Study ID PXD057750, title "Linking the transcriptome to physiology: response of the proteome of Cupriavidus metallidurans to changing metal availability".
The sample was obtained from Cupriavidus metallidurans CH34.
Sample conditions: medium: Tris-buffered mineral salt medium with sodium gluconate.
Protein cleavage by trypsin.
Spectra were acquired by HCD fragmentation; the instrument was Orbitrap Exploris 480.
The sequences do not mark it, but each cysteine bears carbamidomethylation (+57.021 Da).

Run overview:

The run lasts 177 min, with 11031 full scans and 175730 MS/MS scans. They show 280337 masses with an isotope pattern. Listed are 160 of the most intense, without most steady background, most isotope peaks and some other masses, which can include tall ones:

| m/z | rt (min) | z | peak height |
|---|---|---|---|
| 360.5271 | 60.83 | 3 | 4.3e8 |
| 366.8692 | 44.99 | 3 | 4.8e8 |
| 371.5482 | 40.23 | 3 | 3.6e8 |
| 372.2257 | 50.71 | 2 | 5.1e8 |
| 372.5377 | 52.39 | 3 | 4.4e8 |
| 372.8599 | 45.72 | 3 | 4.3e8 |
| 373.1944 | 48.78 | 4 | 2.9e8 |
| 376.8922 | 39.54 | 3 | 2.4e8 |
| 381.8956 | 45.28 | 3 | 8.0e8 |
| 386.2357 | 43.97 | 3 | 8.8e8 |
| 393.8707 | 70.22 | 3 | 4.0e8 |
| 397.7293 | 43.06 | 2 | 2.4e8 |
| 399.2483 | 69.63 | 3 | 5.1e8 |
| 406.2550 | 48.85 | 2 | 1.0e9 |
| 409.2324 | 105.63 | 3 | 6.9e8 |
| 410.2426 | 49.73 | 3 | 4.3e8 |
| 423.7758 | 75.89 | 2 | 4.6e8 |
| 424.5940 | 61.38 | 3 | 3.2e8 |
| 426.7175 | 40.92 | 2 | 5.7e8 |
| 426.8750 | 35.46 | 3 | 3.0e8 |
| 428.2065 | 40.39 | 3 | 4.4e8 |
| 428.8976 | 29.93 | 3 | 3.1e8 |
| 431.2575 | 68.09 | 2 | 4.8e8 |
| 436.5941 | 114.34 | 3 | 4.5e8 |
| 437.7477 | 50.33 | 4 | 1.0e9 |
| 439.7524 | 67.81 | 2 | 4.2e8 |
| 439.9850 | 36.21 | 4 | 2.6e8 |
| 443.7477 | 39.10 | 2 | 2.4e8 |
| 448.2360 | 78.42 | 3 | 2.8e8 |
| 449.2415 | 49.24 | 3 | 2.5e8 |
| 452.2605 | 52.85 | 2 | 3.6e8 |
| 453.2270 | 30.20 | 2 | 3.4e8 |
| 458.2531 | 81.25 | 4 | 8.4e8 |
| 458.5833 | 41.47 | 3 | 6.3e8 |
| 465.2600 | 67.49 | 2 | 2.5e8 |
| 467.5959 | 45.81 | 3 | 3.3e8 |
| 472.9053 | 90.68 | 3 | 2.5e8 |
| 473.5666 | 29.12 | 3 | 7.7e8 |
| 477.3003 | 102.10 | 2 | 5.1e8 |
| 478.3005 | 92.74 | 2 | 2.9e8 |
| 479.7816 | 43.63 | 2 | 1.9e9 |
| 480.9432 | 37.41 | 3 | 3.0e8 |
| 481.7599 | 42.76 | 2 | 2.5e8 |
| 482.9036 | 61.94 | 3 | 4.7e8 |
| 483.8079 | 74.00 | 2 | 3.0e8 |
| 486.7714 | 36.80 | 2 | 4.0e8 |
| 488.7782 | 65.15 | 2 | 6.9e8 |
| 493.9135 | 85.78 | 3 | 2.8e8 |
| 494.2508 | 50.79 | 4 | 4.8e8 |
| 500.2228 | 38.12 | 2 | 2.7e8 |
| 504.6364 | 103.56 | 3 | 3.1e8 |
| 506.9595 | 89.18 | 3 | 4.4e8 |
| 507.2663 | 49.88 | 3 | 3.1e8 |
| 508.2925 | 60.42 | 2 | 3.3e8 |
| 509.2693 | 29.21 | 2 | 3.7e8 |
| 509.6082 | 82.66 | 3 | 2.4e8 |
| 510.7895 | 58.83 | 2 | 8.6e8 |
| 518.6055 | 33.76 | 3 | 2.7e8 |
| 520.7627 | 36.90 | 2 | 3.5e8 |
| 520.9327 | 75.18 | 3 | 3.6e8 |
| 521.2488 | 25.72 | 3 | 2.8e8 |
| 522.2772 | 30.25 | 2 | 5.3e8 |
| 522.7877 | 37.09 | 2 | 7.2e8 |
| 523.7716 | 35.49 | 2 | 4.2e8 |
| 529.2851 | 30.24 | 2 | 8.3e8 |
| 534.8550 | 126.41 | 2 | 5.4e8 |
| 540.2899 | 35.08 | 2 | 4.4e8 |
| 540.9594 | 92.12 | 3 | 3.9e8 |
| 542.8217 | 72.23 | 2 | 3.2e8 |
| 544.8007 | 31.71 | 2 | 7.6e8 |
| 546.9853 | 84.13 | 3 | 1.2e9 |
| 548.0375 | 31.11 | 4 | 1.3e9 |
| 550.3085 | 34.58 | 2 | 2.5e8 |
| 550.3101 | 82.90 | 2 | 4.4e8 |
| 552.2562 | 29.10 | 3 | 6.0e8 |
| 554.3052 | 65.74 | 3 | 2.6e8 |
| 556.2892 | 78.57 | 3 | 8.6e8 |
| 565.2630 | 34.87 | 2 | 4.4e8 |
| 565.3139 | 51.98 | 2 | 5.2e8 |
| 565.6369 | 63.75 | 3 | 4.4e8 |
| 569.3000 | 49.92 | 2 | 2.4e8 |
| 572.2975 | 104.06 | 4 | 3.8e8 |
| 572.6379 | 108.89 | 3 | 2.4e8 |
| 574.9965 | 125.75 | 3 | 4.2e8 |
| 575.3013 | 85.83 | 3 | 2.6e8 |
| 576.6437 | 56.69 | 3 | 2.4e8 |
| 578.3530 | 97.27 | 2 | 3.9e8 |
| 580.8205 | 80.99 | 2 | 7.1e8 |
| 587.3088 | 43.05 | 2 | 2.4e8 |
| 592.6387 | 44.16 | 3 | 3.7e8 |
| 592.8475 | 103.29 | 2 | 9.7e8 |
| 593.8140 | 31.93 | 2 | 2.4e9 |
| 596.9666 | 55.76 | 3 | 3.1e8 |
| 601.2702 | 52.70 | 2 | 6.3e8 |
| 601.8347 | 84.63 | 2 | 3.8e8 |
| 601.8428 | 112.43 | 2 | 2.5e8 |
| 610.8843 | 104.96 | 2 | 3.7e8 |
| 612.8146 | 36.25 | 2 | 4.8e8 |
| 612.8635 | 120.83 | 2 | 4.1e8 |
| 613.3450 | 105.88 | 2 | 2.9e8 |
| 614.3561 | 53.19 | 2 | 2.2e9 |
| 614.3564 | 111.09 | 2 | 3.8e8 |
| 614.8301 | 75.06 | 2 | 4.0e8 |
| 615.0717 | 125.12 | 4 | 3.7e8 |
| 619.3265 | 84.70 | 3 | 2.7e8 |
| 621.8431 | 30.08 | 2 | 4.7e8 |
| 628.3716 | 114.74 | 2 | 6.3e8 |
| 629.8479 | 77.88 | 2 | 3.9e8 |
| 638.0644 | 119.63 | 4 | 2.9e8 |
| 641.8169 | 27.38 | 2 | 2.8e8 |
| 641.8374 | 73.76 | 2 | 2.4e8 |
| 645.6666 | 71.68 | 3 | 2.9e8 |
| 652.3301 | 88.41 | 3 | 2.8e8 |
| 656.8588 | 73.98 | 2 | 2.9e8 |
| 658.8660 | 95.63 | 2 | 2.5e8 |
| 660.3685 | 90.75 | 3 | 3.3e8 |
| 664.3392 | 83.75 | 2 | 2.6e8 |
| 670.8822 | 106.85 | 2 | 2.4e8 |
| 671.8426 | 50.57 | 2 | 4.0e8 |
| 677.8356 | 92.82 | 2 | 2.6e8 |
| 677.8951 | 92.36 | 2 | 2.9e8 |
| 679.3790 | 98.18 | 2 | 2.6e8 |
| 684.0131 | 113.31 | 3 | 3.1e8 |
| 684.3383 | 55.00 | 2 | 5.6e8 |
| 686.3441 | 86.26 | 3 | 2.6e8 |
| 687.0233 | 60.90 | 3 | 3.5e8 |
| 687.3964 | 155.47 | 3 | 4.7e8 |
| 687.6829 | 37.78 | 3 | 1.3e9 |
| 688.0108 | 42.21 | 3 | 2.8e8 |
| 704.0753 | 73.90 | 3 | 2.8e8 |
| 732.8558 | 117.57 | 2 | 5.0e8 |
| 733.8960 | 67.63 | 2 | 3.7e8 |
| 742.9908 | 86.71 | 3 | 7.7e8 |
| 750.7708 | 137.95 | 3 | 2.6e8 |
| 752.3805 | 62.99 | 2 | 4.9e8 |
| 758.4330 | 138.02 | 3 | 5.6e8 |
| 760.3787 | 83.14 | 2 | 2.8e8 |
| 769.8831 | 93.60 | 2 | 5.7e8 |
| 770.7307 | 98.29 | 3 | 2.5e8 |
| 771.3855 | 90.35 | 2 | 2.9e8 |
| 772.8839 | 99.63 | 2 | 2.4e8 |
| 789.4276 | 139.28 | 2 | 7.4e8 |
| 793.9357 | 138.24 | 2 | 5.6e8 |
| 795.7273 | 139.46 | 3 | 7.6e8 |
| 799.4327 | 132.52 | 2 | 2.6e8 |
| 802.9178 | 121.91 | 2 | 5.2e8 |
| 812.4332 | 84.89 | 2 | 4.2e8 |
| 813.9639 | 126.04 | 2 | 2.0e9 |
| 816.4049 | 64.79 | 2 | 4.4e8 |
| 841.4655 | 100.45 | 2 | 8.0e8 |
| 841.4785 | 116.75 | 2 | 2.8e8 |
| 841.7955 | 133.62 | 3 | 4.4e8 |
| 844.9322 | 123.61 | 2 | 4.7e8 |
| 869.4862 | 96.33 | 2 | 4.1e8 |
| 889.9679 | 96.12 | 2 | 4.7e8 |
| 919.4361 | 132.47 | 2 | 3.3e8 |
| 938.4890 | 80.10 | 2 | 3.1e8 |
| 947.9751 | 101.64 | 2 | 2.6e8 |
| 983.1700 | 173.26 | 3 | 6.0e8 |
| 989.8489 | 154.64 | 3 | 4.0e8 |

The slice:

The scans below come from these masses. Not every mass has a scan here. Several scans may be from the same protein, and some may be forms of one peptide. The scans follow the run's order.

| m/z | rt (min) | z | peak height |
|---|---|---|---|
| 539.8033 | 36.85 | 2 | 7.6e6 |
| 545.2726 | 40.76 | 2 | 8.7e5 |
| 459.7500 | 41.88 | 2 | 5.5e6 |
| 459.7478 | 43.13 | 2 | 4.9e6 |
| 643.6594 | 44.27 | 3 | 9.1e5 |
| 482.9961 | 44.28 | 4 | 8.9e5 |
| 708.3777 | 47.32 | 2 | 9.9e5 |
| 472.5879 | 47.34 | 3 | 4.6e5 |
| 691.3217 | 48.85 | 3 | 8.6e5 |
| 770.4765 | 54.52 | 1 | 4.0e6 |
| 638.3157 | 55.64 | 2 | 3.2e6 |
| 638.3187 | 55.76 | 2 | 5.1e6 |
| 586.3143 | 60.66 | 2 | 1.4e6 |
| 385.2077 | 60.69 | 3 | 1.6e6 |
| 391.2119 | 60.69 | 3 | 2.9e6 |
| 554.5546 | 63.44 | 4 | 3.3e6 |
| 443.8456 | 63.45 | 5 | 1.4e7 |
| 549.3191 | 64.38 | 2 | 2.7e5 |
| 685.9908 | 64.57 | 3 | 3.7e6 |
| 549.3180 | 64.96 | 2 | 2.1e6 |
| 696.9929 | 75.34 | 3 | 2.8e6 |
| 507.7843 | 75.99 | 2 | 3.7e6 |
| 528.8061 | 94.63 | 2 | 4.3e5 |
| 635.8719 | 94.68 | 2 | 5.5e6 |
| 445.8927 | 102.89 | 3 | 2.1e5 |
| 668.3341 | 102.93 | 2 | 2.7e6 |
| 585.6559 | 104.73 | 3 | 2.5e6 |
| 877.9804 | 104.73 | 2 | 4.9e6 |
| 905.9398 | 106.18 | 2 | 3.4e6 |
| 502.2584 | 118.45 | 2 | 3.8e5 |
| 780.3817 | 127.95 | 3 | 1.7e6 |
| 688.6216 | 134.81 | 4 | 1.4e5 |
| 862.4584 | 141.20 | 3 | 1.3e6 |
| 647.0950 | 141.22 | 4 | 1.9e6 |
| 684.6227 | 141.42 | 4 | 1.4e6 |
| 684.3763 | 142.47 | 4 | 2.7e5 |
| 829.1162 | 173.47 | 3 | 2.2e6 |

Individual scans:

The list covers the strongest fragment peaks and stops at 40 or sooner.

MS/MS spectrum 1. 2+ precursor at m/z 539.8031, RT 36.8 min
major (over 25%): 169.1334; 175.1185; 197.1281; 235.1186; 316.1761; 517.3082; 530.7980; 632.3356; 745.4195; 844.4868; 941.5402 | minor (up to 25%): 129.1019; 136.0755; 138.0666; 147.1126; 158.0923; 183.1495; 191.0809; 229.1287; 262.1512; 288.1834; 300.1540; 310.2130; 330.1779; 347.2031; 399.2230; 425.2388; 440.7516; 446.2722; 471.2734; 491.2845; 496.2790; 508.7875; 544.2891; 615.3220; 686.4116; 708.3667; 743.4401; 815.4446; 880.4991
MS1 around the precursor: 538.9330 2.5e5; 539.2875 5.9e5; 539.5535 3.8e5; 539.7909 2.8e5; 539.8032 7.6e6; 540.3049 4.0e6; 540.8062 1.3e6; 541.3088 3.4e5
Assignment: HPVLDAVTAR (prob. 99%)
Assigned peaks: 158.09 -> y1-17, 169.13 -> int. PV-28, 175.12 -> y1, 197.13 -> int. PV, 229.13 -> y2-17, 235.12 -> b2, 300.15 -> int. LDA, 310.21 -> int. PVL, 316.18 -> b3-18, 330.18 -> y3-17, 347.20 -> y3, 399.22 -> int. VLDA, 425.24 -> int. PVLD, 446.27 -> y4, 471.27 -> y9(2+), 496.28 -> int. PVLDA, 517.31 -> y5, 530.80 -> parent-18(2+), 544.29 -> b5-18, 615.32 -> b6-18, 632.34 -> y6, 745.42 -> y7, 815.44 -> b8-18, 844.49 -> y8, 941.54 -> y9

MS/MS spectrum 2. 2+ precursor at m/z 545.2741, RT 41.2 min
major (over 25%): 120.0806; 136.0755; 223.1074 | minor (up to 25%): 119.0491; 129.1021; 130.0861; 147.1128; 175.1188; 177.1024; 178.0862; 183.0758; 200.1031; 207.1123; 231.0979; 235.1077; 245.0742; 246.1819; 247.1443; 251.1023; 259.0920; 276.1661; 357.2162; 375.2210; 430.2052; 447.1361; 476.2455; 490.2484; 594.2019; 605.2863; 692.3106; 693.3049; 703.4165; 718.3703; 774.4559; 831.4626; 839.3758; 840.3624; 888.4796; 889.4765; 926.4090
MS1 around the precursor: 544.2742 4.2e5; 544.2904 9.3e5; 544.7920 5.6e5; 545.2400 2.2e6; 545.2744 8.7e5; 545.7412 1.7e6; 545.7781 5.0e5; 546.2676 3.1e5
Assignment: EELLEAETR (prob. 90%)
Assigned peaks: 175.12 -> y1, 231.10 -> a2, 259.09 -> b2, 276.17 -> y2, 476.25 -> y4, 605.29 -> y5, 718.37 -> y6, 831.46 -> y7
Probably mixed in: YSFSDDEVK/2 at m/z 545.24, with 147.11 -> y1, 246.18 -> y2, 251.10 -> b2, 375.22 -> y3, 490.25 -> y4, 692.31 -> y6, 839.38 -> y7, 926.41 -> y8

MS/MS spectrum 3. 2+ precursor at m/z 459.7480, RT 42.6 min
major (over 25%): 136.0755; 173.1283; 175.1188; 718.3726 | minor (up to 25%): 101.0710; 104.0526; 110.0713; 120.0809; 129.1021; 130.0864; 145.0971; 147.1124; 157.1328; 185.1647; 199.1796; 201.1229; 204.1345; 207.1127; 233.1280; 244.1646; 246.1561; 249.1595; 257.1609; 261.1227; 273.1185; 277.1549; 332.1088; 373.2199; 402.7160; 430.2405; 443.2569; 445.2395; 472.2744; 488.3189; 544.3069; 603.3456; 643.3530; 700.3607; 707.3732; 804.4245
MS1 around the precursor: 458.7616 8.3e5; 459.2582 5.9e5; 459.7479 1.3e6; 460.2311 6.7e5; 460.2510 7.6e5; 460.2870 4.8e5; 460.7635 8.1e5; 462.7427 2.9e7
Assignment: SLDDTIVR (prob. 98%)
Assigned peaks: 173.13 -> a2, 175.12 -> y1, 201.12 -> b2, 257.16 -> y2-17, 332.11 -> int. DDT, 488.32 -> y4, 603.35 -> y5, 700.36 -> y6-18, 718.37 -> y6

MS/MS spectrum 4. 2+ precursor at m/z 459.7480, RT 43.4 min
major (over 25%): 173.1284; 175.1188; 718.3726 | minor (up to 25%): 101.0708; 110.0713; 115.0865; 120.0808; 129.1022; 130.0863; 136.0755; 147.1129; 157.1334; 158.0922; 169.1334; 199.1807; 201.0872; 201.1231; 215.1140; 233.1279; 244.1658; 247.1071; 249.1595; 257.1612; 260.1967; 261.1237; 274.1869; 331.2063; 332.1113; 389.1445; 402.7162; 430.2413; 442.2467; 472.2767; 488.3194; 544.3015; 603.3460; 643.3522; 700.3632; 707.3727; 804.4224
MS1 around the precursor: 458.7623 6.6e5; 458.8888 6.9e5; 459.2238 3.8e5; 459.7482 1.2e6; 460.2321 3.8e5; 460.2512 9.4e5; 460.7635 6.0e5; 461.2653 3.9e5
The same precursor as scan 3. Shared peaks include that scan's b2, y1, y4, y5 and y6.
Assignment: SLDDTIVR (prob. 99%)
Assigned peaks: 158.09 -> y1-17, 173.13 -> a2, 175.12 -> y1, 201.12 -> b2, 257.16 -> y2-17, 274.19 -> y2, 332.11 -> int. DDT, 488.32 -> y4, 603.35 -> y5, 700.36 -> y6-18, 718.37 -> y6

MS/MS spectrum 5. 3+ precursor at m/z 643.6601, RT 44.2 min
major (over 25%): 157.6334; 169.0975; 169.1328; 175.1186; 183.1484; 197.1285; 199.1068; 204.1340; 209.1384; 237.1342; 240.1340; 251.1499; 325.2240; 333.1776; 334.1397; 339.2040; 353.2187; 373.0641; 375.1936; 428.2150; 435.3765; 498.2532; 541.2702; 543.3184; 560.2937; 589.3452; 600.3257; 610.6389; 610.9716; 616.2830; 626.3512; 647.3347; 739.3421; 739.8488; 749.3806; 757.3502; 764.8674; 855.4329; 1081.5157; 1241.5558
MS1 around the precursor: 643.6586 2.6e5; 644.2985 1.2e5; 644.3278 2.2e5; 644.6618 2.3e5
Assignment: VPAAIHVCPEAHSGGEIGK (prob. 99%)
Assigned peaks: 169.13 -> a2, 197.13 -> b2, 204.13 -> y2, 240.13 -> int. PAA, 339.20 -> b4, 353.22 -> int. PAAI, 428.22 -> y9(2+), 541.27 -> y11(2+), 560.29 -> y6, 589.35 -> b6, 610.64 -> y18(3+), 610.97 -> y18(3+)+i, 647.33 -> y7, 739.34 -> y14(2+), 739.85 -> y14(2+)+i, 855.43 -> y9, 1081.52 -> y11, 1241.56 -> y12

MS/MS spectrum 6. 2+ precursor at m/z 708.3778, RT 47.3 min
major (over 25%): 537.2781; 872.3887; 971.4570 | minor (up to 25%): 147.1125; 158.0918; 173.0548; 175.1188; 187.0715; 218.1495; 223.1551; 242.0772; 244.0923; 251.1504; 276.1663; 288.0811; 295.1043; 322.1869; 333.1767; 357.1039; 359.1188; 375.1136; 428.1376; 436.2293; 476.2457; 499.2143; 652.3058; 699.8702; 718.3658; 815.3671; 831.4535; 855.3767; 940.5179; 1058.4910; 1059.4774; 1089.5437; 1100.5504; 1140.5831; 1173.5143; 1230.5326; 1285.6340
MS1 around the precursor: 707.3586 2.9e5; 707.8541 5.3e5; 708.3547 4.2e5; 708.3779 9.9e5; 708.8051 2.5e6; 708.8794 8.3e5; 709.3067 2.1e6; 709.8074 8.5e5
Against scan 2, the neutral mass is about 326.21 Da heavier. Recurring here: that scan's y1, y2, y4, y6 and y7.
Assignment: IGREELLEAETR (prob. 99%)
Assigned peaks: 158.09 -> y1-17, 175.12 -> y1, 276.17 -> y2, 476.25 -> y4, 699.87 -> parent-17(2+), 718.37 -> y6, 831.45 -> y7, 940.52 -> b8, 1089.54 -> y9, 1140.58 -> b10, 1285.63 -> y11-17

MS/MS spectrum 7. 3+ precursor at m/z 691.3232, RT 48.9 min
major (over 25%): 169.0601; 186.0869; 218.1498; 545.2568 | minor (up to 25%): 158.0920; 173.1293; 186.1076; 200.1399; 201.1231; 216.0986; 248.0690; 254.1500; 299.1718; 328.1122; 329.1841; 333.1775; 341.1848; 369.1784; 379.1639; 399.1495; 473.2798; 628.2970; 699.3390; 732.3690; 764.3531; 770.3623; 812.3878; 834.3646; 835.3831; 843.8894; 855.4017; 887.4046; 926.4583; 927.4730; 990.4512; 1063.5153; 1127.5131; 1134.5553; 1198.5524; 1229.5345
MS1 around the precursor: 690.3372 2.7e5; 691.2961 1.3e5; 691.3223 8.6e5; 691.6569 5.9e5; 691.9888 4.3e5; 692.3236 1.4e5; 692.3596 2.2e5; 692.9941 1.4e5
Assignment: ANLSCTNLAHGVAAM[+15.9949]PDDAK (prob. 99%)
Assigned peaks: 158.09 -> a2, 169.06 -> b2-17, 186.09 -> b2, 200.14 -> y2-18, 201.12 -> y2-17, 216.10 -> int. TN, 218.15 -> y2, 248.07 -> int. SC, 299.17 -> b3, 328.11 -> int. PDD, 329.18 -> int. TNL, 333.18 -> y3, 369.18 -> b4-17, 399.15 -> int. PDDA, 545.26 -> y5, 628.30 -> y6-64, 764.35 -> b15(2+), 770.36 -> y8-64, 834.36 -> y8, 843.89 -> y16(2+), 855.40 -> y17-64(2+), 887.40 -> y17(2+), 926.46 -> y10-64, 990.45 -> y10, 1063.52 -> y11-64, 1127.51 -> y11, 1134.56 -> y12-64, 1198.55 -> y12

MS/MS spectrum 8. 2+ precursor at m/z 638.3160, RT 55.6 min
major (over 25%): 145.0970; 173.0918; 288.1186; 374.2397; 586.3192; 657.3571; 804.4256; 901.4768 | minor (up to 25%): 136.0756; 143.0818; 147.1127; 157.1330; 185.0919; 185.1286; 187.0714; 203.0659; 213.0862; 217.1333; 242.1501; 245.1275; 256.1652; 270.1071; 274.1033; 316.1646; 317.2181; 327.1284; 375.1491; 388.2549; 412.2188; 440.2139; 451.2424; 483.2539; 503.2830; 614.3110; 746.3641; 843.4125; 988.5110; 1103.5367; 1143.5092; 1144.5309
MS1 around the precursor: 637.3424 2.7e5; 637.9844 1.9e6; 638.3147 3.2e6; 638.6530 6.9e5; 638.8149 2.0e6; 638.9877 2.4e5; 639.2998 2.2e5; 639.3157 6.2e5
Assignment: TADSPFAPDGGIK (prob. 99%)
Assigned peaks: 145.10 -> a2, 147.11 -> y1, 173.09 -> b2, 185.09 -> int. SP, 187.07 -> int. AD, 203.07 -> int. DS, 213.09 -> int. PD, 217.13 -> int. PF-28, 245.13 -> int. PF, 270.11 -> b3-18, 274.10 -> int. ADS, 288.12 -> b3, 316.16 -> int. PFA, 317.22 -> y3, 327.13 -> int. PDGG, 374.24 -> y4, 375.15 -> b4, 440.21 -> int. PDGGI, 451.24 -> y9(2+), 586.32 -> y6, 657.36 -> y7, 804.43 -> y8, 901.48 -> y9, 988.51 -> y10, 1103.54 -> y11

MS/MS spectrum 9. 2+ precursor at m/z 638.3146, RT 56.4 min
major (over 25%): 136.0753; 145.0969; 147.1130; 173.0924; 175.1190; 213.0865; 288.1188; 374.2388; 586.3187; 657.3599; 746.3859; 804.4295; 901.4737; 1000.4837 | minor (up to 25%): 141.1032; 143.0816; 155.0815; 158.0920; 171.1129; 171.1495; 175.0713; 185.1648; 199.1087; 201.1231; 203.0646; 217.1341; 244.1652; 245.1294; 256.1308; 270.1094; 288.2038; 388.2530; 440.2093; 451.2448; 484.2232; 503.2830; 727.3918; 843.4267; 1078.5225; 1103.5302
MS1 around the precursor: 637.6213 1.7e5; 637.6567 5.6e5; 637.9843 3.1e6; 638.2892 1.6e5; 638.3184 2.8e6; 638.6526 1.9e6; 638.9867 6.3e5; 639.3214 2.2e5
Same precursor as scan 8. The peaks in common include that scan's y1, y4, y6, y7, y8, y9, y9(2+) and y11.
Assignment: TADSPFAPDGGIK (prob. 99%)
Assigned peaks: 145.10 -> a2, 147.11 -> y1, 155.08 -> b2-18, 171.11 -> int. GI, 173.09 -> b2, 175.07 -> int. DS-28, 203.06 -> int. DS, 213.09 -> int. PD, 217.13 -> int. PF-28, 245.13 -> int. PF, 270.11 -> b3-18, 288.12 -> b3, 374.24 -> y4, 451.24 -> y9(2+), 586.32 -> y6, 657.36 -> y7, 804.43 -> y8, 901.47 -> y9, 1103.53 -> y11

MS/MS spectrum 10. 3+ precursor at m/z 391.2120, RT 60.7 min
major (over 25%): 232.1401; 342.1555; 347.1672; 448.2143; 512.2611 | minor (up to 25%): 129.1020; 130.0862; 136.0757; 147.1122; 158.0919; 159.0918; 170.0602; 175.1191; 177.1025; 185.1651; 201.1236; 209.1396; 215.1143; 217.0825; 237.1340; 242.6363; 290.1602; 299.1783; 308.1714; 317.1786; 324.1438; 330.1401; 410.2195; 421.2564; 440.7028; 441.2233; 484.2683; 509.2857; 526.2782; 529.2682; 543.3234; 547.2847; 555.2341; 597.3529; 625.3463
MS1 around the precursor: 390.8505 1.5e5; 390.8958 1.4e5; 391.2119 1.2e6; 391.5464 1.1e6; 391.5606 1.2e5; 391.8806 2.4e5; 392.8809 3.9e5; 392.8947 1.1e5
Assignment: GFHVALVTDGR (prob. 99%)
Assigned peaks: 158.09 -> y1-17, 175.12 -> y1, 177.10 -> a2, 201.12 -> int. VT, 209.14 -> int. HV-28, 215.11 -> y2-17, 217.08 -> int. TD, 232.14 -> y2, 237.13 -> int. HV, 308.17 -> int. HVA, 324.14 -> b3-18, 330.14 -> y3-17, 342.16 -> b3, 347.17 -> y3, 421.26 -> int. HVAL, 441.22 -> b4, 448.21 -> y4, 484.27 -> y9(2+), 512.26 -> b5, 529.27 -> y5-18, 547.28 -> y5, 597.35 -> a6, 625.35 -> b6

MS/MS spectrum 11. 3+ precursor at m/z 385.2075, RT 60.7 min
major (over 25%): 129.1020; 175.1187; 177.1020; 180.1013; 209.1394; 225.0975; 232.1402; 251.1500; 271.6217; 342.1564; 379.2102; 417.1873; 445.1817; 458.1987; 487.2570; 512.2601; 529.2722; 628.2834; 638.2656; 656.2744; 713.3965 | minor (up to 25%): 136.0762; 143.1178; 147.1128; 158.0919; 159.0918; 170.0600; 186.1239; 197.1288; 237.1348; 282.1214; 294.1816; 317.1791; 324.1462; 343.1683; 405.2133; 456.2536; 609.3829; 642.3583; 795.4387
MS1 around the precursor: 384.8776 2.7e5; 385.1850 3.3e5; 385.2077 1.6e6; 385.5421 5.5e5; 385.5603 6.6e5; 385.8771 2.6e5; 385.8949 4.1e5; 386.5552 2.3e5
Compared with scan 10, this peptide measures about 18.01 Da lighter. Shared peaks include that scan's b3, b5, y1 and y2. Shifted by that mass: that scan's y5 to 529.27.
Assignment: GFHVALVT[-18.0106]DGR (prob. 55%); or GFHVALVTD[-18.0106]GR (prob. 35%)
Same sequence; the site is what is uncertain.
Assigned peaks, taking the likeliest candidate: 158.09 -> y1-17, 175.12 -> y1, 177.10 -> a2, 232.14 -> y2, 317.18 -> y9(3+), 324.15 -> b3-18, 342.16 -> b3, 379.21 -> parent-18(3+), 512.26 -> b5, 529.27 -> y5, 642.36 -> y6, 713.40 -> y7, 795.44 -> y8-17

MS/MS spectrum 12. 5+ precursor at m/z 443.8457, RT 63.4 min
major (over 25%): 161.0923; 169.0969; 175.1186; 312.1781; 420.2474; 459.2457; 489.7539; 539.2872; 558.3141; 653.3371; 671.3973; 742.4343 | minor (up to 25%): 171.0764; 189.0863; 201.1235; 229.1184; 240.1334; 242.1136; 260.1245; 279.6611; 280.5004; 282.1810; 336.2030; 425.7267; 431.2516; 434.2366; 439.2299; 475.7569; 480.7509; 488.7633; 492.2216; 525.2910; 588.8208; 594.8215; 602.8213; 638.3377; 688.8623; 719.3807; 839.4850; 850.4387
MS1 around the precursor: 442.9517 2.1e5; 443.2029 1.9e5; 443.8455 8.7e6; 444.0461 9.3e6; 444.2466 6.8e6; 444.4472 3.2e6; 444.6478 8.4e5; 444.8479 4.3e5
Assignment: TSAVKPEHQVVEAPAIVFHR (prob. 99%)
Assigned peaks: 161.09 -> a2, 169.10 -> int. AP, 171.08 -> b2-18, 175.12 -> y1, 189.09 -> b2, 201.12 -> int. VE-28, 229.12 -> int. VE, 240.13 -> int. APA, 242.11 -> b3-18, 260.12 -> b3, 279.66 -> y4(2+), 280.50 -> y7(3+), 282.18 -> int. PAI, 312.18 -> y2, 336.20 -> y5(2+), 420.25 -> y7(2+), 425.73 -> b8(2+), 459.25 -> y3, 480.75 -> b9-18(2+), 489.75 -> b9(2+), 492.22 -> int. PEHQ, 539.29 -> b10(2+), 558.31 -> y4, 588.82 -> b11(2+), 653.34 -> b12(2+), 671.40 -> y5, 688.86 -> b13(2+), 742.43 -> y6, 839.49 -> y7, 850.44 -> b8

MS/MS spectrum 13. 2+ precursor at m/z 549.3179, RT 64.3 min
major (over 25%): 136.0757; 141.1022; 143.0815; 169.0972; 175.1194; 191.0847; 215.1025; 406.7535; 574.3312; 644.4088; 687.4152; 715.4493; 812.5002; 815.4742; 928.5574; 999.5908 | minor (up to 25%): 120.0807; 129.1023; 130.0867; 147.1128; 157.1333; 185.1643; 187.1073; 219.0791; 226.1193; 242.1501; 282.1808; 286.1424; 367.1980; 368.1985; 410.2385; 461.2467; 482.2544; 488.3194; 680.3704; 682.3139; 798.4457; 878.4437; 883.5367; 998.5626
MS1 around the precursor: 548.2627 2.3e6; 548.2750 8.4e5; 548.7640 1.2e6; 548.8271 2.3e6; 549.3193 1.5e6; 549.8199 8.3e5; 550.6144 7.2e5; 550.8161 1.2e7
Assignment: VDAPAGVLTVR (prob. 99%)
Assigned peaks: 175.12 -> y1, 187.11 -> a2, 215.10 -> b2, 226.12 -> int. PAG, 286.14 -> b3, 406.75 -> y8(2+), 488.32 -> y4, 644.41 -> y6, 715.45 -> y7, 812.50 -> y8, 883.54 -> y9, 998.56 -> y10
Probably mixed in: PALQLISAQR/2 at m/z 548.83, with 169.10 -> b2, 282.18 -> b3, 410.24 -> b4, 461.25 -> y4, 574.33 -> y5, 687.42 -> y6, 815.47 -> y7, 928.56 -> y8, 999.59 -> y9

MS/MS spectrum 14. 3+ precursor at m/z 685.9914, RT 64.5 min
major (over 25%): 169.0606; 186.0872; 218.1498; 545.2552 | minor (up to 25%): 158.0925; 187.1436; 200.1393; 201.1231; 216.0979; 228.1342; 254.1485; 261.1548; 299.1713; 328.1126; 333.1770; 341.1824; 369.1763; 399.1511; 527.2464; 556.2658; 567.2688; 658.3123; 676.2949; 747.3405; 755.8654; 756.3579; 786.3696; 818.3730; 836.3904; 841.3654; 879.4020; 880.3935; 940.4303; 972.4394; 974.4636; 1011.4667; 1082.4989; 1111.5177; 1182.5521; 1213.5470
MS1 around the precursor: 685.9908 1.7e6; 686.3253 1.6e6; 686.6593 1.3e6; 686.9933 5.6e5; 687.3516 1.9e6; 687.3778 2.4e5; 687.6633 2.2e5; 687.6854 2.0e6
Relative to scan 7, the neutral mass is about 16.00 Da lighter. Recurring here: scan 7's b2, b3, y2, y3 and y5. Moved by the same mass, divided by the ion's charge: that scan's b15(2+) to 756.36, y8 to 818.37, y10 to 974.46, y11 to 1111.52, y12 to 1182.55.
Assignment: ANLSCTNLAHGVAAMPDDAK (prob. 99%)
Assigned peaks: 158.09 -> a2, 169.06 -> b2-17, 186.09 -> b2, 200.14 -> y2-18, 201.12 -> y2-17, 216.10 -> int. TN, 218.15 -> y2, 228.13 -> int. NL, 299.17 -> b3, 328.11 -> int. PDD, 333.18 -> y3, 369.18 -> b4-17, 399.15 -> int. PDDA, 527.25 -> y5-18, 545.26 -> y5, 556.27 -> y11(2+), 676.29 -> y6, 747.34 -> y7, 755.87 -> y15(2+), 756.36 -> b15(2+), 818.37 -> y8, 879.40 -> y17(2+), 974.46 -> y10, 1082.50 -> b10, 1111.52 -> y11, 1182.55 -> y12

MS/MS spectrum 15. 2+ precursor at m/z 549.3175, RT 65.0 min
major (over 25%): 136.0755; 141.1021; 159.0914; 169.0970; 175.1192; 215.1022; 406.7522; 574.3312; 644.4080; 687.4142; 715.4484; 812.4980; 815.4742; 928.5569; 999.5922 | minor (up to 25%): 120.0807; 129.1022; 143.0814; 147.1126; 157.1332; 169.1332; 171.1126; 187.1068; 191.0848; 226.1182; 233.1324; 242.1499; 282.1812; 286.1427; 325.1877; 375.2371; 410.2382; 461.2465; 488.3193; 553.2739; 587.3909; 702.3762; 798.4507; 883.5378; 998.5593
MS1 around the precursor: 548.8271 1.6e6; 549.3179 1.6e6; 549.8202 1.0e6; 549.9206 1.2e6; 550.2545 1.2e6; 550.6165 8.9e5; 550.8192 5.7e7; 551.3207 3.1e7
Same precursor as scan 13. Recurring here: scan 13's y1, y4, y6, y7, y8, y8(2+), y9 and y10.
Assignment: VDAPAGVLTVR (prob. 99%)
Assigned peaks: 175.12 -> y1, 187.11 -> a2, 215.10 -> b2, 226.12 -> int. PAG, 286.14 -> b3, 325.19 -> int. PAGV, 375.24 -> y3, 406.75 -> y8(2+), 488.32 -> y4, 587.39 -> y5, 644.41 -> y6, 715.45 -> y7, 812.50 -> y8, 883.54 -> y9, 998.56 -> y10
Probably mixed in: PALQLISAQR/2 at m/z 548.83, with 169.10 -> b2, 282.18 -> b3, 410.24 -> b4, 461.25 -> y4, 574.33 -> y5, 687.41 -> y6, 815.47 -> y7, 928.56 -> y8, 999.59 -> y9

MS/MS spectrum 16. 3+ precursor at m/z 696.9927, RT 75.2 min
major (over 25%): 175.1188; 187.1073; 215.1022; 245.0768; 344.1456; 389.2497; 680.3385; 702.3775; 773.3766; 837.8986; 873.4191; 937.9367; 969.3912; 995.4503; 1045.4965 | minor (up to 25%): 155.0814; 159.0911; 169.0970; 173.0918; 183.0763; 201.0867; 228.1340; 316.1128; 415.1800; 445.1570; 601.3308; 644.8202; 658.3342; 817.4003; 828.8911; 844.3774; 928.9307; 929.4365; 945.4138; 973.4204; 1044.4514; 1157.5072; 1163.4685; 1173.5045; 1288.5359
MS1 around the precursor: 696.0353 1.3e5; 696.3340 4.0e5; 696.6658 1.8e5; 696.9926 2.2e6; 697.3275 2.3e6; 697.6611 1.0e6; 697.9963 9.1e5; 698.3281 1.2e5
Assignment: VDEAEWASRPMDTPDLTR (prob. 99%)
Assigned peaks: 159.09 -> Imm-W, 173.09 -> int. EA-28, 175.12 -> y1, 183.08 -> int. EA-18, 187.11 -> a2, 201.09 -> int. EA, 215.10 -> b2, 245.08 -> int. DE, 316.11 -> int. DEA, 344.15 -> b3, 389.25 -> y3, 415.18 -> b4, 445.16 -> int. DEAE, 601.33 -> y5, 644.82 -> y11(2+), 680.34 -> y12(2+), 702.38 -> y6, 773.38 -> y13(2+), 817.40 -> y7, 828.89 -> y14-18(2+), 837.90 -> y14(2+), 873.42 -> y15(2+), 928.93 -> y16-18(2+), 929.44 -> y16-18(2+)+i, 937.94 -> y16(2+), 995.45 -> y17(2+), 1045.50 -> y9

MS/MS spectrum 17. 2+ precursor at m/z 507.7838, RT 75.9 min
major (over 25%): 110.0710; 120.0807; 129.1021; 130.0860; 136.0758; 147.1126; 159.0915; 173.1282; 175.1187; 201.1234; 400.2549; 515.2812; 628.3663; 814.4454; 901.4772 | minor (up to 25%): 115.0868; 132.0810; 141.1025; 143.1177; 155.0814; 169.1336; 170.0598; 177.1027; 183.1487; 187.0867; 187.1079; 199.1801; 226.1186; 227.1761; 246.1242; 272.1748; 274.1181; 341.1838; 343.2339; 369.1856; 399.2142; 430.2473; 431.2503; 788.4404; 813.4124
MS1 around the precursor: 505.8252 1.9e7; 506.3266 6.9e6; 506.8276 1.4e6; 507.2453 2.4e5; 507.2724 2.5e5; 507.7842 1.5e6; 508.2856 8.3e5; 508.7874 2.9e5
Assignment: LSWIDGPVK (prob. 99%)
Assigned peaks: 129.10 -> y1-18, 130.09 -> y1-17, 147.11 -> y1, 155.08 -> int. GP, 159.09 -> Imm-W, 173.13 -> a2, 201.12 -> b2, 246.12 -> int. SW-28, 274.12 -> int. SW, 343.23 -> y3, 399.21 -> y7-17(2+), 400.25 -> y4, 515.28 -> y5, 628.37 -> y6, 814.45 -> y7, 901.48 -> y8

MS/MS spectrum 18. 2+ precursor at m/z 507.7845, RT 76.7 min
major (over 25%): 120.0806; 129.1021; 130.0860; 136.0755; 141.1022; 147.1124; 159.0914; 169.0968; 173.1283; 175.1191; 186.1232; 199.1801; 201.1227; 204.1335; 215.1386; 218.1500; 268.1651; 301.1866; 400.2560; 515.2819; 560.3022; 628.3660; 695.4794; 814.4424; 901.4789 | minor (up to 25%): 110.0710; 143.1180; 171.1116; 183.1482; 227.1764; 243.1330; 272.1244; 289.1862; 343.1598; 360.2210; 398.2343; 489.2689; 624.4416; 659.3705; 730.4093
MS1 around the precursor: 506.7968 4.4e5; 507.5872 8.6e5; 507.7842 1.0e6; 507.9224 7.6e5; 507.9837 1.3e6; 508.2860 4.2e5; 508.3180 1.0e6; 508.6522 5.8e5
Same precursor as scan 17. Shared peaks include that scan's b2, y1, y4, y5, y6, y7 and y8.
Assignment: LSWIDGPVK (prob. 99%)
Assigned peaks: 129.10 -> y1-18, 130.09 -> y1-17, 147.11 -> y1, 159.09 -> Imm-W, 173.13 -> a2, 201.12 -> b2, 400.26 -> y4, 515.28 -> y5, 628.37 -> y6, 814.44 -> y7, 901.48 -> y8

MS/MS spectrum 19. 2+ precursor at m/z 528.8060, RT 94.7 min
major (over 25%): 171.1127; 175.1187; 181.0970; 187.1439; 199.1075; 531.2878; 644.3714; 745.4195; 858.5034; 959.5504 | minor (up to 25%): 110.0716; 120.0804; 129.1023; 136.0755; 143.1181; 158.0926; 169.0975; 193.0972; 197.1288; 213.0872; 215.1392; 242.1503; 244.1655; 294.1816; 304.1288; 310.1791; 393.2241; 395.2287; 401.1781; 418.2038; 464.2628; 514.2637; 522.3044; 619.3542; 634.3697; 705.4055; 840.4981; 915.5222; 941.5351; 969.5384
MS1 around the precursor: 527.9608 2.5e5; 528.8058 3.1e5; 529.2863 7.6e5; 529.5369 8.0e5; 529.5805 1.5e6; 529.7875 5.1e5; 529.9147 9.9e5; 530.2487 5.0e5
Assignment: PTLTLLQDR (prob. 99%)
Assigned peaks: 158.09 -> y1-17, 171.11 -> a2, 175.12 -> y1, 181.10 -> b2-18, 187.14 -> int. TL-28, 197.13 -> int. TL-18, 199.11 -> b2, 215.14 -> int. TL, 242.15 -> int. LQ, 294.18 -> b3-18, 395.23 -> b4-18, 401.18 -> y3-17, 418.20 -> y3, 514.26 -> y4-17, 531.29 -> y4, 644.37 -> y5, 745.42 -> y6, 840.50 -> y7-18, 858.50 -> y7, 941.54 -> y8-18, 959.55 -> y8

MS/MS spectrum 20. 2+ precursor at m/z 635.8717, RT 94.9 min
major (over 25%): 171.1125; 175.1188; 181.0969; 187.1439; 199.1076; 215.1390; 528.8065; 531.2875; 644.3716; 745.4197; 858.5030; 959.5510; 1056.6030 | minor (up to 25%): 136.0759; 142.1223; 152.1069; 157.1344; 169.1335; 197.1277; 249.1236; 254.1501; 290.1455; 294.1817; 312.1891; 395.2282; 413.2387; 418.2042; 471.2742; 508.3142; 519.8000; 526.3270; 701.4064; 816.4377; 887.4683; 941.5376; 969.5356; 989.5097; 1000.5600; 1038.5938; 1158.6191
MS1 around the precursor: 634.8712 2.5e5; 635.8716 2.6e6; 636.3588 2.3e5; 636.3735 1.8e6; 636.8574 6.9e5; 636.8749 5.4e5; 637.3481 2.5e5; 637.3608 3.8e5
Against scan 19, the neutral mass is about 214.13 Da heavier. Recurring here: that scan's y1, y3, y4, y5, y6, y7 and y8. Shifted by that mass: scan 19's b2 to 413.24 (b4 here).
Assignment: LTPTLTLLQDR (prob. 99%)
Assigned peaks: 171.11 -> int. TP-28, 175.12 -> y1, 181.10 -> int. TP-18, 187.14 -> a2, 197.13 -> b2-18, 199.11 -> int. TP, 215.14 -> b2, 290.15 -> y2, 294.18 -> b3-18, 312.19 -> b3, 395.23 -> b4-18, 413.24 -> b4, 418.20 -> y3, 471.27 -> y8-18(2+), 508.31 -> b5-18, 519.80 -> y9-18(2+), 526.33 -> b5, 528.81 -> y9(2+), 531.29 -> y4, 644.37 -> y5, 745.42 -> y6, 858.50 -> y7, 941.54 -> y8-18, 959.55 -> y8, 1038.59 -> y9-18, 1056.60 -> y9

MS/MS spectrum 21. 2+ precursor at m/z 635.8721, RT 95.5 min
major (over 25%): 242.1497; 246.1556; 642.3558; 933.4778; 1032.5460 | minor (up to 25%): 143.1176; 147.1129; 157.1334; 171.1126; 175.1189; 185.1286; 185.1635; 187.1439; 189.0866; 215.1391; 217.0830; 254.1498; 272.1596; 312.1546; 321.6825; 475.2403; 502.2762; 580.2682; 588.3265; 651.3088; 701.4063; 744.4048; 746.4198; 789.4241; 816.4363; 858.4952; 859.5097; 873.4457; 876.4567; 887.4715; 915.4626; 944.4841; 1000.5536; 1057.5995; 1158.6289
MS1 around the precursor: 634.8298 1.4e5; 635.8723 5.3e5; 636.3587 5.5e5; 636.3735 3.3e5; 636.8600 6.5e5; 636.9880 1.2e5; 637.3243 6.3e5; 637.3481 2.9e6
The same precursor as scan 20. Recurring here: that scan's b2, y1 and y7.
Assignment: LTPTLTLLQDR (prob. 90%)
Assigned peaks: 175.12 -> y1, 187.14 -> a2, 215.14 -> b2, 858.50 -> y7

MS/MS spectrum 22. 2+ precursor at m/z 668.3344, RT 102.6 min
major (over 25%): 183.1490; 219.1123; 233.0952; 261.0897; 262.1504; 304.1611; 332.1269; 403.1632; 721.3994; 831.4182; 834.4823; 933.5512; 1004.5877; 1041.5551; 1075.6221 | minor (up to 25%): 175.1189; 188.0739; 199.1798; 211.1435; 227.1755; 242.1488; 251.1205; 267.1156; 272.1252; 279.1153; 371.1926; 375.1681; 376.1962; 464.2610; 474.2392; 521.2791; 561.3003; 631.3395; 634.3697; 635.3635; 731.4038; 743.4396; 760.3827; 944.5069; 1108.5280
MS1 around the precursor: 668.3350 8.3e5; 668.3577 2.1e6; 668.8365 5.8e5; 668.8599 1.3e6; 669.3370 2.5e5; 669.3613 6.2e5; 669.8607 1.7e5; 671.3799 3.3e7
Assignment: YMPIAEVLDER (prob. 99%)
Assigned peaks: 175.12 -> y1, 267.12 -> a2, 304.16 -> y2, 521.28 -> y9(2+), 631.34 -> y5, 760.38 -> y6, 831.42 -> y7, 944.51 -> y8, 1041.56 -> y9

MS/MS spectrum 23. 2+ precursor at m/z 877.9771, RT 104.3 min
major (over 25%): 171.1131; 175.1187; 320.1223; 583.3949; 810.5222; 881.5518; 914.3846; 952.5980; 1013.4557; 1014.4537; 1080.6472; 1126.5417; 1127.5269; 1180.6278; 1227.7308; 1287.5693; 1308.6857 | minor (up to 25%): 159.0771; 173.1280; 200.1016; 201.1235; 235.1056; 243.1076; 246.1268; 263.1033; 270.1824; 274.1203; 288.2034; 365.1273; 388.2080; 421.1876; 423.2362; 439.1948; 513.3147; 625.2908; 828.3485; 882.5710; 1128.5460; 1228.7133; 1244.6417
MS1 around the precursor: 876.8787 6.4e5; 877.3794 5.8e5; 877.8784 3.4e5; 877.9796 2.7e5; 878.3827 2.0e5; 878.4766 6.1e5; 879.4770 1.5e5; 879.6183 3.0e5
Assignment: ADVNQFQAAGGLPVVIR (prob. 98%)
Assigned peaks: 159.08 -> a2, 175.12 -> y1, 200.10 -> int. AAG, 288.20 -> y2, 583.39 -> y5, 810.52 -> y8, 881.55 -> y9, 952.60 -> y10, 1080.65 -> y11, 1227.73 -> y12
Probably mixed in: FDGFCIVSSDSDFTR/2 at m/z 876.88, with 263.10 -> b2, 320.12 -> b3, 423.24 -> y3, 625.29 -> y5, 914.38 -> y8, 1013.46 -> y9, 1126.54 -> y10

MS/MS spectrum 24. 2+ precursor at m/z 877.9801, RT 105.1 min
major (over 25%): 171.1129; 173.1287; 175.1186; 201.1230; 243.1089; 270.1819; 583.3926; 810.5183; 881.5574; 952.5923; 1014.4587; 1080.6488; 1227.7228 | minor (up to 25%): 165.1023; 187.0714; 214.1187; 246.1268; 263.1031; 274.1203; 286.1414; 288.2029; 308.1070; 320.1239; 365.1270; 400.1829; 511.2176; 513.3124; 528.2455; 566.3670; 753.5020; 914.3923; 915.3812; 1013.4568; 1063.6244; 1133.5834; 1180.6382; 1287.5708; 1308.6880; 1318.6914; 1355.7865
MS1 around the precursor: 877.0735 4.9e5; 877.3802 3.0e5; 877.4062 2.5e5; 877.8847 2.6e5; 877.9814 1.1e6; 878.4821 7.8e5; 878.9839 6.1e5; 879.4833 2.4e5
The same precursor as scan 23. The peaks in common include that scan's y1, y2, y5, y8, y9, y10, y11 and y12.
Assignment: ADVNQFQAAGGLPVVIR (prob. 99%)
Assigned peaks: 171.11 -> int. GL, 175.12 -> y1, 187.07 -> b2, 214.12 -> int. VN, 243.11 -> int. NQ, 286.14 -> b3, 288.20 -> y2, 400.18 -> b4, 511.22 -> b5-17, 528.25 -> b5, 566.37 -> y5-17, 583.39 -> y5, 753.50 -> y7, 810.52 -> y8, 881.56 -> y9, 952.59 -> y10, 1063.62 -> y11-17, 1080.65 -> y11, 1227.72 -> y12, 1355.79 -> y13

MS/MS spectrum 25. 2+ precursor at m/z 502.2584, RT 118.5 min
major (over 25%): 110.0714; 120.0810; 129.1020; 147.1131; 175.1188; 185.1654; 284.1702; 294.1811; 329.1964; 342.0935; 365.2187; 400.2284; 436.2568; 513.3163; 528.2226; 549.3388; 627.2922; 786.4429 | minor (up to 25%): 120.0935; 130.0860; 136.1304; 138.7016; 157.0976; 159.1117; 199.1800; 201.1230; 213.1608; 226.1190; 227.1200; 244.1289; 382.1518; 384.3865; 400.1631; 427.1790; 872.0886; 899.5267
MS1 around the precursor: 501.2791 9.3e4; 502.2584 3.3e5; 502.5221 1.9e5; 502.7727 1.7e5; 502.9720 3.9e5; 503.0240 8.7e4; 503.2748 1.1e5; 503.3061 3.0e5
Assignment: [-17.0265]-QDDLLAAFK (prob. 99%)
Assigned peaks: 120.08 -> Imm-F, 129.10 -> y1-18, 130.09 -> y1-17, 147.11 -> y1, 294.18 -> y2, 342.09 -> b3, 365.22 -> y3, 436.26 -> y4, 549.34 -> y5

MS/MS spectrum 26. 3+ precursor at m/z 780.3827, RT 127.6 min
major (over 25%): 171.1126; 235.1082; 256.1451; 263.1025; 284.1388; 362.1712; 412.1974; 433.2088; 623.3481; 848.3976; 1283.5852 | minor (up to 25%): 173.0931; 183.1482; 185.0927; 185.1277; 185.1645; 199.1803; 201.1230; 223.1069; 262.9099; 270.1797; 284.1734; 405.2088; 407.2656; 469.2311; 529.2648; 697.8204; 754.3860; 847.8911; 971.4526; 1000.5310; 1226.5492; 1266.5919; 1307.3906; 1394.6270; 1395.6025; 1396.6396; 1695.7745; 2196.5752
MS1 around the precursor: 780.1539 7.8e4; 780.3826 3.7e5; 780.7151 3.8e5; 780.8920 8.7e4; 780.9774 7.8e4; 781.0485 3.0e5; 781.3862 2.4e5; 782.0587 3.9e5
Assignment: DFVAVLPWQGPSACGMPELHK (prob. 99%)
Assigned peaks: 171.11 -> int. VA, 185.09 -> int. PS, 235.11 -> a2, 256.15 -> int. PW-28, 263.10 -> b2, 270.18 -> int. VAV, 284.14 -> int. PW, 284.17 -> y2, 362.17 -> b3, 412.20 -> int. PWQ, 433.21 -> b4, 623.35 -> y5, 697.82 -> y13-17(2+), 754.39 -> y6, 847.89 -> y15(2+), 848.40 -> y15(2+)+i, 971.45 -> y8, 1226.55 -> y11, 1283.59 -> y12, 1394.63 -> y13-17

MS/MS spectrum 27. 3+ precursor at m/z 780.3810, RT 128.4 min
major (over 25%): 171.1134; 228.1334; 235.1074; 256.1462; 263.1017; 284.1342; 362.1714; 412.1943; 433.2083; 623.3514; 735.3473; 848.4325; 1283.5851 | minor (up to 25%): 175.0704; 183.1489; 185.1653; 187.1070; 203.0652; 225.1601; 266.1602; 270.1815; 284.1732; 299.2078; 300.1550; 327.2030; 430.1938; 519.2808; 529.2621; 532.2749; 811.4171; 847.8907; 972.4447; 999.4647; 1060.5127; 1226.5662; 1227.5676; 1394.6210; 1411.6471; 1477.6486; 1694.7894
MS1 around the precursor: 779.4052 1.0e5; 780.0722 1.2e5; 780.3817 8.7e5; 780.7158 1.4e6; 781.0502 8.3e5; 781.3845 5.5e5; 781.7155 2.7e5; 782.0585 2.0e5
Same precursor as scan 26. The peaks in common include that scan's b2, b3, b4, y2, y5, y11, y12 and y15(2+).
Assignment: DFVAVLPWQGPSACGMPELHK (prob. 99%)
Assigned peaks: 171.11 -> int. VA, 235.11 -> a2, 263.10 -> b2, 266.16 -> y2-18, 270.18 -> int. VAV, 284.17 -> y2, 362.17 -> b3, 433.21 -> b4, 532.27 -> b5, 623.35 -> y5, 811.42 -> y7, 847.89 -> y15(2+), 1226.57 -> y11, 1227.57 -> y11+i, 1283.59 -> y12, 1394.62 -> y13-17, 1411.65 -> y13, 1694.79 -> y15

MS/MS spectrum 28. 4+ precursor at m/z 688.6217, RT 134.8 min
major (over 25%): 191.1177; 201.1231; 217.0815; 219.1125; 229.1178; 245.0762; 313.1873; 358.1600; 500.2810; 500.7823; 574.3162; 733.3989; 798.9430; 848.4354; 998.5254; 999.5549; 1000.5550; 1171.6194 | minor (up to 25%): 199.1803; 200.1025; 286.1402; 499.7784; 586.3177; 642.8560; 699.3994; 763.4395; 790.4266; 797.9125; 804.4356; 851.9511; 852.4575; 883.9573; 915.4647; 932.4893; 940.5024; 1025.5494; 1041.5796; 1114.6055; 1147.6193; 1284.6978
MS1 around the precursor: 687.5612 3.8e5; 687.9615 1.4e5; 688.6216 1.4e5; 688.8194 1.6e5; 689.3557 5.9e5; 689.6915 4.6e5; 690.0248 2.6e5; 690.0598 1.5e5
Assignment: AFVN[+0.9840]GIVGLLATGGSTNHTLHLIAM[+15.9949]AR (prob. 90%)
Assigned peaks: 191.12 -> a2, 219.11 -> b2, 286.14 -> int. N[+0.9840]GI, 797.91 -> y15(2+), 848.44 -> y16(2+), 851.95 -> y17-64(2+), 852.46 -> y17-64(2+)+i, 883.96 -> y17(2+), 940.50 -> y18(2+), 1025.55 -> y20(2+), 1041.58 -> y9, 1171.62 -> b24-17(2+)

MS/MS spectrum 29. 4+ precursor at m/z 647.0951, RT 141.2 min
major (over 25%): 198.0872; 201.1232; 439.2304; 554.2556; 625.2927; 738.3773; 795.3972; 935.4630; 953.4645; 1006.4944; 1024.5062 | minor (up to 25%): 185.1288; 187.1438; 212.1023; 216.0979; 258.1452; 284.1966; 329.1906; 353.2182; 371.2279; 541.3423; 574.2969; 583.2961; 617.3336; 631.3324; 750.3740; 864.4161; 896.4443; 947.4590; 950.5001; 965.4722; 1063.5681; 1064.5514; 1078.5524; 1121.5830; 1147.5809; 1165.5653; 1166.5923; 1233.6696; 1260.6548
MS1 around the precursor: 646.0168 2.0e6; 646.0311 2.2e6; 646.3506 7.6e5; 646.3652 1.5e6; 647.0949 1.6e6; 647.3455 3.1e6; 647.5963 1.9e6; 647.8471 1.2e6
Assignment: GLLSLGLLHDDVNTIAGTGLADYTR (prob. 99%)
Assigned peaks: 185.13 -> int. IA, 198.09 -> int. NT-18, 201.12 -> int. LS, 216.10 -> int. NT, 258.15 -> int. SLG, 284.20 -> b3, 353.22 -> b4-18, 371.23 -> b4, 439.23 -> y3, 554.26 -> y4, 625.29 -> y5, 738.38 -> y6, 795.40 -> y7, 896.44 -> y8, 935.46 -> y9-18, 953.46 -> y9, 1006.49 -> y10-18, 1024.51 -> y10, 1233.67 -> b12

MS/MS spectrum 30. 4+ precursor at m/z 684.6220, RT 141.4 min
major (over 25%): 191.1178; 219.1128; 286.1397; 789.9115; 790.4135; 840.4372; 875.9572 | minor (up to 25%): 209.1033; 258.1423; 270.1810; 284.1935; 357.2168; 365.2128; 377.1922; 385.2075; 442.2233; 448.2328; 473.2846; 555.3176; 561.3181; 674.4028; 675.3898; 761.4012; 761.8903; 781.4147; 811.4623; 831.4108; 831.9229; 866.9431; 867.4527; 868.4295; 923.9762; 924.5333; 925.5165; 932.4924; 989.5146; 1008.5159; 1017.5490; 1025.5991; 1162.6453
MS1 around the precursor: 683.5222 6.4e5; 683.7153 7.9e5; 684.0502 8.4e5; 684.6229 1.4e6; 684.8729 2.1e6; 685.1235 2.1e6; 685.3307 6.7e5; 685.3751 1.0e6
Against scan 28, the neutral mass is about 16.00 Da lighter. Shared peaks include scan 28's b2. Moved by the same mass, divided by the ion's charge: scan 28's y9 to 1025.60, y15(2+) to 789.91, y16(2+) to 840.44, y17(2+) to 875.96, y18(2+) to 932.49.
Assignment: AFVN[+0.9840]GIVGLLATGGSTNHTLHLIAMAR (prob. 90%)
Assigned peaks: 191.12 -> a2, 219.11 -> b2, 270.18 -> int. GIV, 286.14 -> int. N[+0.9840]GI, 377.19 -> y3, 385.21 -> int. VN[+0.9840]GI, 448.23 -> y4, 561.32 -> y5, 674.40 -> y6, 761.40 -> y14(2+), 789.91 -> y15(2+), 790.41 -> y15(2+)+i, 811.46 -> y7, 831.92 -> y16-17(2+), 840.44 -> y16(2+), 866.94 -> y17-18(2+), 875.96 -> y17(2+), 923.98 -> y18-17(2+), 932.49 -> y18(2+), 1017.55 -> y20(2+), 1025.60 -> y9, 1162.65 -> y10

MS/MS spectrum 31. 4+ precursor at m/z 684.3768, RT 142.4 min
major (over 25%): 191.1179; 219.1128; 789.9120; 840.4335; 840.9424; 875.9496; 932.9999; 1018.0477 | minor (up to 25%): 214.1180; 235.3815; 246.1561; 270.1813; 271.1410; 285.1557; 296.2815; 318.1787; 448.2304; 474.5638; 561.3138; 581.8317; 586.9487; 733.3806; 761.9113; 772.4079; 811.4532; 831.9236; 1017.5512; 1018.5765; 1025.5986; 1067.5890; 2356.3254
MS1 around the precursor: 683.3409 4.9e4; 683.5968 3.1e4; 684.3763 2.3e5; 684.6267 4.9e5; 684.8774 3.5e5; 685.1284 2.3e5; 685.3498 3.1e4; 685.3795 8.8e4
Relative to scan 30, the neutral mass is about 0.98 Da lighter. The peaks in common include that scan's y4, y5, y7, y9, y15(2+), y16(2+), y17(2+) and y20(2+).
Assignment: AFVNGIVGLLATGGSTNHTLHLIAMAR (prob. 90%)
Assigned peaks: 191.12 -> a2, 214.12 -> int. VN, 219.11 -> b2, 246.16 -> y2, 270.18 -> int. GIV, 271.14 -> int. VNG, 285.16 -> int. NGI, 318.18 -> b3, 448.23 -> y4, 561.31 -> y5, 581.83 -> y10(2+), 789.91 -> y15(2+), 811.45 -> y7, 831.92 -> y16-17(2+), 840.43 -> y16(2+), 840.94 -> y16(2+)+i, 875.95 -> y17(2+), 1017.55 -> y20(2+), 1018.05 -> y20(2+)+i, 1025.60 -> y9

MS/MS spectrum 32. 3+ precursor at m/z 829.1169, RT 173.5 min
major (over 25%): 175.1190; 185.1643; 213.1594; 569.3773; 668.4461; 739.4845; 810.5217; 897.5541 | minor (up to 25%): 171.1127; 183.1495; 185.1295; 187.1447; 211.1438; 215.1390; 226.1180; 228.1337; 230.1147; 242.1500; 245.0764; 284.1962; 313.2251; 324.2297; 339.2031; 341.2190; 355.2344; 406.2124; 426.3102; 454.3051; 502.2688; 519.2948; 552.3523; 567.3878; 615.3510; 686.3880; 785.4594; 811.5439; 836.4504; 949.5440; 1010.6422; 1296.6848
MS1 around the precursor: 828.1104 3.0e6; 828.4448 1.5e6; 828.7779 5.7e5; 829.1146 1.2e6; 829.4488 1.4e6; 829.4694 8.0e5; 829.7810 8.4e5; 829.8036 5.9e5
Assignment: VAGILLTWDDFDELSAAVPLLAR (prob. 99%)
Assigned peaks: 171.11 -> b2, 175.12 -> y1, 183.15 -> int. PL-28, 185.13 -> int. LA, 187.14 -> int. LT-28, 211.14 -> int. PL, 215.14 -> int. LT, 228.13 -> b3, 230.11 -> int. SAA, 242.15 -> int. AGI, 245.08 -> int. DE, 284.20 -> int. GIL, 313.23 -> a4, 324.23 -> int. PLL, 339.20 -> int. AAVP, 341.22 -> b4, 355.23 -> int. AGIL, 426.31 -> a5, 454.31 -> b5, 552.35 -> y5-17, 567.39 -> b6, 569.38 -> y5, 739.48 -> y7, 810.52 -> y8, 897.55 -> y9, 1010.64 -> y10

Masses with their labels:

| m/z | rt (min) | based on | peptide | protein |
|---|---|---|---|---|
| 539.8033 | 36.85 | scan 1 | HPVLDAVTAR | edd1 |
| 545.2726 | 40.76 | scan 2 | EELLEAETR | edd1 |
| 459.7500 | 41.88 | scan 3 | SLDDTIVR | edd1 |
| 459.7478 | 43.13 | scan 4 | SLDDTIVR | edd1 |
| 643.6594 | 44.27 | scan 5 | VPAAIHVCPEAHSGGEIGK | edd1 |
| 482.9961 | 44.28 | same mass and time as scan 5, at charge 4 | VPAAIHVCPEAHSGGEIGK | edd1 |
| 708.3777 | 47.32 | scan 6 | IGREELLEAETR | edd1 |
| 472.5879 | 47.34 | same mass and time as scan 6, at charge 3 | IGREELLEAETR | edd1 |
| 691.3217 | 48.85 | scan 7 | ANLSCTNLAHGVAAM[+15.9949]PDDAK | edd1 |
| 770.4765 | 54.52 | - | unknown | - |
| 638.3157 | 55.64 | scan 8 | TADSPFAPDGGIK | edd1 |
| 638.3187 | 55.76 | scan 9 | TADSPFAPDGGIK | edd1 |
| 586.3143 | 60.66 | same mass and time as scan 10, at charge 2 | GFHVALVTDGR | edd1 |
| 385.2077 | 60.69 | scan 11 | GFHVALVT[-18.0106]DGR (site uncertain) | edd1 |
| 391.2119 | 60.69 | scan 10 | GFHVALVTDGR | edd1 |
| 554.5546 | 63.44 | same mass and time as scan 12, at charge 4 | TSAVKPEHQVVEAPAIVFHR | edd1 |
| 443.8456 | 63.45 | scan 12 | TSAVKPEHQVVEAPAIVFHR | edd1 |
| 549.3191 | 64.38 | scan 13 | VDAPAGVLTVR | edd1 |
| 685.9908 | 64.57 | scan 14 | ANLSCTNLAHGVAAMPDDAK | edd1 |
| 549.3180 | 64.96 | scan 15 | VDAPAGVLTVR | edd1 |
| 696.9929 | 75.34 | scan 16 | VDEAEWASRPMDTPDLTR | edd1 |
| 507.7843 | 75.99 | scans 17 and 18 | LSWIDGPVK | edd1 |
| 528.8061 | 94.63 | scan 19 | PTLTLLQDR | edd1 |
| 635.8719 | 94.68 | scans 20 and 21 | LTPTLTLLQDR | edd1 |
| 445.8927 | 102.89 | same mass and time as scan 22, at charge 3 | YMPIAEVLDER | edd1 |
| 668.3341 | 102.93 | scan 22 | YMPIAEVLDER | edd1 |
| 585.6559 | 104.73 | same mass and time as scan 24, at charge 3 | ADVNQFQAAGGLPVVIR | edd1 |
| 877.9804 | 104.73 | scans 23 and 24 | ADVNQFQAAGGLPVVIR | edd1 |
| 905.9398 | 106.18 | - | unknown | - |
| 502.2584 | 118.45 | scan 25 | [-17.0265]-QDDLLAAFK | edd1 |
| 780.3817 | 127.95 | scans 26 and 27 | DFVAVLPWQGPSACGMPELHK | edd1 |
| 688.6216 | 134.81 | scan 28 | AFVN[+0.9840]GIVGLLATGGSTNHTLHLIAM[+15.9949]AR | edd1 |
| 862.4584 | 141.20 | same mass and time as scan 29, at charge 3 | GLLSLGLLHDDVNTIAGTGLADYTR | edd1 |
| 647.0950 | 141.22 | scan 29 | GLLSLGLLHDDVNTIAGTGLADYTR | edd1 |
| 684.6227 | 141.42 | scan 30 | AFVN[+0.9840]GIVGLLATGGSTNHTLHLIAMAR | edd1 |
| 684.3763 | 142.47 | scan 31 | AFVNGIVGLLATGGSTNHTLHLIAMAR | edd1 |
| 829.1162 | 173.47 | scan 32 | VAGILLTWDDFDELSAAVPLLAR | edd1 |

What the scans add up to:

- Scans 1, 2, 3, 4, 5, 6, 7, 8, 9, 10, 11, 12, 13, 14, 15, 16, 17, 18, 19, 20, 21, 22, 23, 24, 25, 26, 27, 28, 29, 30, 31 and 32: 21 peptides of Phosphogluconate dehydratase (edd1, Q1LB15). These scans cover residues 96-105, 132-151, 296-307, 369-429, 436-477, 486-515, 528-556, 563-605, 613-631 and 640-668 of its 700 residues.